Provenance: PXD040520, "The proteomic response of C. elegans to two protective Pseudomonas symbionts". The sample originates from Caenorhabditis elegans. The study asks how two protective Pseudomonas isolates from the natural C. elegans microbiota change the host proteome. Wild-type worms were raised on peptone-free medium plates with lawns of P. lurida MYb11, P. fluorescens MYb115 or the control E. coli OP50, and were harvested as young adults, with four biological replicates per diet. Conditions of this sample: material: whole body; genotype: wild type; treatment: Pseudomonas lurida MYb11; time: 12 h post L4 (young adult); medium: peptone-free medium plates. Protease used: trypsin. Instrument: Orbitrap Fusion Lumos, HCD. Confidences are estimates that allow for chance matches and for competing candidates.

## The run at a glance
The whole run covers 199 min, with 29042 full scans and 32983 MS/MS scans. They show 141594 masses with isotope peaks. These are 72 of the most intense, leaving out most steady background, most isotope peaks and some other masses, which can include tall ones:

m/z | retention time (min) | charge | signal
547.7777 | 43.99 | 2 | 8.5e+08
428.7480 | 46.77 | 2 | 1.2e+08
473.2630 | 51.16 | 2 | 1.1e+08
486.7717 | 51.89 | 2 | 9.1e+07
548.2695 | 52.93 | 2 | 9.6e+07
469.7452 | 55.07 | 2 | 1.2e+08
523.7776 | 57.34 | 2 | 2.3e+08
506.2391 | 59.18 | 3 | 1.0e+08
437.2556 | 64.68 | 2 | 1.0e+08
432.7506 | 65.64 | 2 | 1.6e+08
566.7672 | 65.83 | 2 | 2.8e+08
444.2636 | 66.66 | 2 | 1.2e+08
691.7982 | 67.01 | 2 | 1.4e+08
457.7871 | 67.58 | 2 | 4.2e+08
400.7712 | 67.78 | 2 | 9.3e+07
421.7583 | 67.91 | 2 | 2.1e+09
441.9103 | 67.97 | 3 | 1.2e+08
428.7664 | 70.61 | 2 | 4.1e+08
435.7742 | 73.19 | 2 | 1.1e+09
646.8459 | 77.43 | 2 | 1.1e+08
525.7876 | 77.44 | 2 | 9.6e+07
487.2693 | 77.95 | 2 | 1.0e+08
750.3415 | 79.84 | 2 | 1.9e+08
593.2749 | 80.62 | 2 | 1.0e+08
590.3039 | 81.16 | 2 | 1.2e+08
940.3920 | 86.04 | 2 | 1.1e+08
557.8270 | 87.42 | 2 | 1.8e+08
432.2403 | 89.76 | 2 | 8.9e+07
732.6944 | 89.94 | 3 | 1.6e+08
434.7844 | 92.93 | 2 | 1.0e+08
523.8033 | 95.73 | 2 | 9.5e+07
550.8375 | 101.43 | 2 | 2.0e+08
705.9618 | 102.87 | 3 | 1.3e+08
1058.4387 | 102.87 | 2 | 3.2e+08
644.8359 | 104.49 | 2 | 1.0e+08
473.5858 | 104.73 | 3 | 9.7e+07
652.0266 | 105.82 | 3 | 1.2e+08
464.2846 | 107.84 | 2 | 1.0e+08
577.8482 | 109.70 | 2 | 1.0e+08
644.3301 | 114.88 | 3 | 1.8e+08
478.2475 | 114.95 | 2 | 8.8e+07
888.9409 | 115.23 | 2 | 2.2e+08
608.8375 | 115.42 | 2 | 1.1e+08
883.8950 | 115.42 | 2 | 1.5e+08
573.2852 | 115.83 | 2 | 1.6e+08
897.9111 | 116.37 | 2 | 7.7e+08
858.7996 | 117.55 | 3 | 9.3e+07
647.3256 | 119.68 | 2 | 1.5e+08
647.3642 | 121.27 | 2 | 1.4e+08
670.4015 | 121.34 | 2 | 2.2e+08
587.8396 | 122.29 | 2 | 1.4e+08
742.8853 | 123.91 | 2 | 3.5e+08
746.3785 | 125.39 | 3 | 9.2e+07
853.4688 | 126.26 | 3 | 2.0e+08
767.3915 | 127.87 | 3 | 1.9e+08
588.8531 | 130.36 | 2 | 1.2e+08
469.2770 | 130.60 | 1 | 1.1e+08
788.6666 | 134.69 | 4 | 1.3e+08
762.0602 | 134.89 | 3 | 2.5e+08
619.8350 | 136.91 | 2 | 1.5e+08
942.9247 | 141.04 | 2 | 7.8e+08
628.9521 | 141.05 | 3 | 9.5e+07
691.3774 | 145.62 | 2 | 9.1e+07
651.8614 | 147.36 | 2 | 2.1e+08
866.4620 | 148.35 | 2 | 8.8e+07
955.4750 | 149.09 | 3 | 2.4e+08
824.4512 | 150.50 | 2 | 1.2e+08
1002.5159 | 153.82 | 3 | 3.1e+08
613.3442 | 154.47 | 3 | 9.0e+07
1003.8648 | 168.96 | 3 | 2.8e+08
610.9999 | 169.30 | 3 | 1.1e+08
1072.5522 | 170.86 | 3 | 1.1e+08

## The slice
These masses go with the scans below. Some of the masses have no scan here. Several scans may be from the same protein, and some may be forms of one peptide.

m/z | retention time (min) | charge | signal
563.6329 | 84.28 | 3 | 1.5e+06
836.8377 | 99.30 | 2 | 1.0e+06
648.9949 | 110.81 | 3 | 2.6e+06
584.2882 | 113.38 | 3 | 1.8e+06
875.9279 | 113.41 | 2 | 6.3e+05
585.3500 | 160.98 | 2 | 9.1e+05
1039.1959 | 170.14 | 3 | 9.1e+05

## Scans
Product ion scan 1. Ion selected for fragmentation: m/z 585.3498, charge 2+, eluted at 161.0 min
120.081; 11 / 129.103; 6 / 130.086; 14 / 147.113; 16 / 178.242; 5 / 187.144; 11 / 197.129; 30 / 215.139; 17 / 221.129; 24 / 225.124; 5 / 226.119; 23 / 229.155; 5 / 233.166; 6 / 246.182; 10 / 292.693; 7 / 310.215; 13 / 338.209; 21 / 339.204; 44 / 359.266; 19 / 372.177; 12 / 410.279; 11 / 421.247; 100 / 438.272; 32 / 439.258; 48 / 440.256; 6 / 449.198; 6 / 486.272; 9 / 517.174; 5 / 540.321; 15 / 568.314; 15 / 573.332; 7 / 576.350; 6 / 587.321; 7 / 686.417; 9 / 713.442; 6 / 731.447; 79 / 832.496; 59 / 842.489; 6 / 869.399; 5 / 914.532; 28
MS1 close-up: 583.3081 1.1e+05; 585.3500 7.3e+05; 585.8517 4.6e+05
Best match: [Gln->pyro-Glu]-QLLTFPQLVK (prob. 0.99)
From: J domain-containing protein (dnj-29, Q9U1V9)
Interpreted peaks:
imm F 120.08
y1-H2O 129.10
y1-NH3 130.09
y1 147.11
int LT-CO 187.14
a2 197.13
int LT 215.14
b2 225.12
int PQ 226.12
y2-NH3 229.16
y2 246.18
y5²⁺ 292.69
a3 310.22
b3 338.21
int PQL 339.20
y3 359.27
b4-H2O 421.25
int PQLV 438.27
b4 439.26
int FPQL 486.27
b5-H2O 568.31
prec-H2O²⁺ 576.35
y6 731.45
y7 832.50

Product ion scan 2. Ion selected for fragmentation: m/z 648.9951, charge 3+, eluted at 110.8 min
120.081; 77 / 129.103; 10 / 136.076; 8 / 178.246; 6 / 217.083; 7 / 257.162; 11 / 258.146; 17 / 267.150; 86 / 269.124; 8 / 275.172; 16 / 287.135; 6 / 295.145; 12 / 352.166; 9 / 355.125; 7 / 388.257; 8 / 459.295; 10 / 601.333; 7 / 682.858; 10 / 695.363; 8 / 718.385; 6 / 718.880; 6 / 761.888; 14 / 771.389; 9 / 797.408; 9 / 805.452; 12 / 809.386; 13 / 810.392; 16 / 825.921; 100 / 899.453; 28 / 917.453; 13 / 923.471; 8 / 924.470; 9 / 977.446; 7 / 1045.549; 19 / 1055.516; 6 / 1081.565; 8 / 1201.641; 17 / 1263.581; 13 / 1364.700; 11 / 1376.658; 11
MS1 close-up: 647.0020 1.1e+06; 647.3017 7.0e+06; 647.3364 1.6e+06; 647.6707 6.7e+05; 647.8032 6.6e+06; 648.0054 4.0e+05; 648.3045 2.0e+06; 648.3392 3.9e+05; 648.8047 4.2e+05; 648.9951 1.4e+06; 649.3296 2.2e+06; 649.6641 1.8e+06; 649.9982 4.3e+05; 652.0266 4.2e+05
Best match: FFGASAYGVKDDVEAIQK (prob. 0.99)
From: Cathepsin B-like cysteine proteinase 6 (cpr-6, P43510)
Interpreted peaks:
imm F 120.08
y1-H2O 129.10
imm Y 136.08
y2-H2O 257.16
y2-NH3 258.15
a2 267.15
y2 275.17
int GASA 287.14
b2 295.15
b3 352.17
y3 388.26
y4 459.30
y11²⁺ 601.33
y12²⁺ 682.86
y13²⁺ 718.39
y13²⁺ iso1 718.88
y14²⁺ 761.89
y15²⁺ 797.41
y16²⁺ 825.92
y17²⁺ 899.45
y8 917.45
y9 1045.55
y11 1201.64
y12 1364.70

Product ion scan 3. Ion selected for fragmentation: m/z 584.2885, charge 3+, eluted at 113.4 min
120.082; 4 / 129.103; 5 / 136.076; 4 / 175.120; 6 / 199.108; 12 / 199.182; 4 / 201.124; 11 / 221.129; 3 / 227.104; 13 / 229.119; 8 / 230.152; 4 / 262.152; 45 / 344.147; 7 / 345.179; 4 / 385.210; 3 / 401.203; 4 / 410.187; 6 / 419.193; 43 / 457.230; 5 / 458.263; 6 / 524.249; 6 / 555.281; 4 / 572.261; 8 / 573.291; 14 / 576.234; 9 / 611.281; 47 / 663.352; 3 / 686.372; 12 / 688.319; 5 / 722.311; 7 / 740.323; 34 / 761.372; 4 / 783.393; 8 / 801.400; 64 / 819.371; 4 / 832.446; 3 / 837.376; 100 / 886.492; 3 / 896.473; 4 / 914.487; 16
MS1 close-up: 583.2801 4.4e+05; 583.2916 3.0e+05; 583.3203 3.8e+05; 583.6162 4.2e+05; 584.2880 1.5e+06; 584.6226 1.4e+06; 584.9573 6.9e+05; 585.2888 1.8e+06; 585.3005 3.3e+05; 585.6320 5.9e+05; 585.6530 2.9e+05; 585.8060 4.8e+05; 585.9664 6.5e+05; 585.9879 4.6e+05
Best match: TKDLDLDIPESFDSR (prob. 0.99)
From: Cathepsin B-like cysteine proteinase 6 (cpr-6, P43510)
Interpreted peaks:
imm F 120.08
y1 175.12
int PE-CO 199.11
int DL-CO 201.12
int PE 227.10
int DL 229.12
b2 230.15
y2 262.15
int DLD 344.15
b3 345.18
b7²⁺ 401.20
y7-H2O²⁺ 410.19
y7²⁺ 419.19
int DLDL 457.23
b4 458.26
y4 524.25
b5-H2O 555.28
b5 573.29
int PESFD 576.23
y5 611.28
b6 686.37
y6-H2O 722.31
y6 740.32
b7-H2O 783.39
b7 801.40
y7-H2O 819.37
y7 837.38
a8 886.49
b8-H2O 896.47
b8 914.49

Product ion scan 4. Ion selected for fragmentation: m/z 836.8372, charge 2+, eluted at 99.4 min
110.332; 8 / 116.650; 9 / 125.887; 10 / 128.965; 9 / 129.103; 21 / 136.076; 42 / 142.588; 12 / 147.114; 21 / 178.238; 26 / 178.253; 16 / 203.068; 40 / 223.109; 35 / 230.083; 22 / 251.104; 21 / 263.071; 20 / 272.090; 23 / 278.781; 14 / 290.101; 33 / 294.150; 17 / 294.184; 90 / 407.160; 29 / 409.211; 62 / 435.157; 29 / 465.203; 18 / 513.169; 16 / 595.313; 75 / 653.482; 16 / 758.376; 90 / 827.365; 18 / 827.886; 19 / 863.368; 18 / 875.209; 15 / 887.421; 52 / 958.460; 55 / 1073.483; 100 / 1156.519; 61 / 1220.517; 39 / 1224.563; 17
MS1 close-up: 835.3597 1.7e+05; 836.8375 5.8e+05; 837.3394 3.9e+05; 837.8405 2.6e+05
Best match: SDSYM[Oxidation]DAEYSVDFK (prob. 0.99)
From: J domain-containing protein (dnj-29, Q9U1V9)
Interpreted peaks:
y1-H2O 129.10
imm Y 136.08
y1 147.11
b2 203.07
int SY-CO 223.11
int SY 251.10
int M[Oxidation]D 263.07
b3-H2O 272.09
b3 290.10
y2 294.18
y3 409.21
b4-H2O 435.16
int YSVD 465.20
int DSYM[Oxidation] 513.17
y5 595.31
y6 758.38
y7 887.42
y8 958.46
y9 1073.48
y10-CH4SO 1156.52
y10 1220.52

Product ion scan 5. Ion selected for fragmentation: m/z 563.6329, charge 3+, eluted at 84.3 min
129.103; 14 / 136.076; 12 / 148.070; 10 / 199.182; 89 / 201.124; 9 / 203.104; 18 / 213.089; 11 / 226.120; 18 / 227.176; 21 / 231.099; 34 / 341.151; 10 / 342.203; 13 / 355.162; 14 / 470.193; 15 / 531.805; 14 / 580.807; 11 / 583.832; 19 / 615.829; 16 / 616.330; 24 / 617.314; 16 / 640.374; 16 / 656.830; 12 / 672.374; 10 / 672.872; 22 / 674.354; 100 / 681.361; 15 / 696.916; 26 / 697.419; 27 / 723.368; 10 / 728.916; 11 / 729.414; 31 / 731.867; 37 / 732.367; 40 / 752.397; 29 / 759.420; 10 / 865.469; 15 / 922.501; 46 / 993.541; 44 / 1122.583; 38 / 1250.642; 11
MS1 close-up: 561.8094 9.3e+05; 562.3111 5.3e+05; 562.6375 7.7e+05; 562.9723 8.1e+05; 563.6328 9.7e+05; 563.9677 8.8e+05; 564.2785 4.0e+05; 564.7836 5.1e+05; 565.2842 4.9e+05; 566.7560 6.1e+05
Best match: LIDPQEAGLADQYKK (prob. 0.99)
From: J domain-containing protein (dnj-29, Q9U1V9)
Interpreted peaks:
y1-H2O 129.10
imm Y 136.08
a2 199.18
int DP 213.09
int PQ 226.12
b2 227.18
b3 342.20
int PQE 355.16
int DPQE 470.19
y11-NH3²⁺ 617.31
y12²⁺ 674.35
y5 681.36
y13²⁺ 731.87
y13²⁺ iso1 732.37
y6 752.40
y8 922.50
y9 993.54
y10 1122.58
y11 1250.64

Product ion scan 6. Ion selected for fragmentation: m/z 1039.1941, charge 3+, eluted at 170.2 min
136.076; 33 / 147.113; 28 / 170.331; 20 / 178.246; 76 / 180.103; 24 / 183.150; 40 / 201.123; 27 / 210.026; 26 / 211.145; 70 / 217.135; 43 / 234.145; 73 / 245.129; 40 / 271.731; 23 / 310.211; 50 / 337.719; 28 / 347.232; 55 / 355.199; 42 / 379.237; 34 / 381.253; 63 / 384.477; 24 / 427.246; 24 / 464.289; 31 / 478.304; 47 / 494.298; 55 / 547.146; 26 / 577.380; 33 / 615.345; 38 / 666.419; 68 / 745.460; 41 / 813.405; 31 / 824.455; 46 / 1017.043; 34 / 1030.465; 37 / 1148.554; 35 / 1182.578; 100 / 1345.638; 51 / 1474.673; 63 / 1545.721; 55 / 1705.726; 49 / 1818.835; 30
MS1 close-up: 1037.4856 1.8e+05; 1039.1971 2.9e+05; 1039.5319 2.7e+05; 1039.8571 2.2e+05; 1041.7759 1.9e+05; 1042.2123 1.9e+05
Best match: SVPLVATLAPFSILC[Carbamidomethyl]AEYDNETSAAFLSK picked at isotope +1 (prob. 0.90)
From: Ubiquitin thioesterase otubain-like (otub-1, Q9XVR6)
Interpreted peaks:
imm Y 136.08
y1 147.11
int PL-CO 183.15
int SI 201.12
int PL 211.15
int PF-CO 217.14
y2 234.15
int PF 245.13
y3 347.23
b4-H2O 379.24
int PLVA 381.25
b5-H2O 478.30
y4 494.30
y8 824.46
y11 1182.58
y12 1345.64
y13 1474.67
y14 1545.72
y15 1705.73
y16 1818.84

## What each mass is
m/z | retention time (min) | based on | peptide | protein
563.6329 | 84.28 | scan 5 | LIDPQEAGLADQYKK | dnj-29
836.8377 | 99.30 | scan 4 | SDSYM[Oxidation]DAEYSVDFK | dnj-29
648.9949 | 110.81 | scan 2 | FFGASAYGVKDDVEAIQK | cpr-6
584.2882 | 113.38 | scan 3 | TKDLDLDIPESFDSR | cpr-6
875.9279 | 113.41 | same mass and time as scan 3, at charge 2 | TKDLDLDIPESFDSR | cpr-6
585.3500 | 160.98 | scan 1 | [Gln->pyro-Glu]-QLLTFPQLVK | dnj-29
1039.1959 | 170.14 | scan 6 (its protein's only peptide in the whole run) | SVPLVATLAPFSILC[Carbamidomethyl]AEYDNETSAAFLSK picked at isotope +1 | otub-1 (rests on one peptide)

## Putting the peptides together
- Scans 1, 4 and 5: 3 peptides of J domain-containing protein (dnj-29, Q9U1V9). These scans cover residues 476-490, 660-669 and 698-711 of its 752 residues.
- Scans 2 and 3: 2 peptides of Cathepsin B-like cysteine proteinase 6 (cpr-6, P43510). These scans cover residues 98-112 and 251-268 of its 379 residues.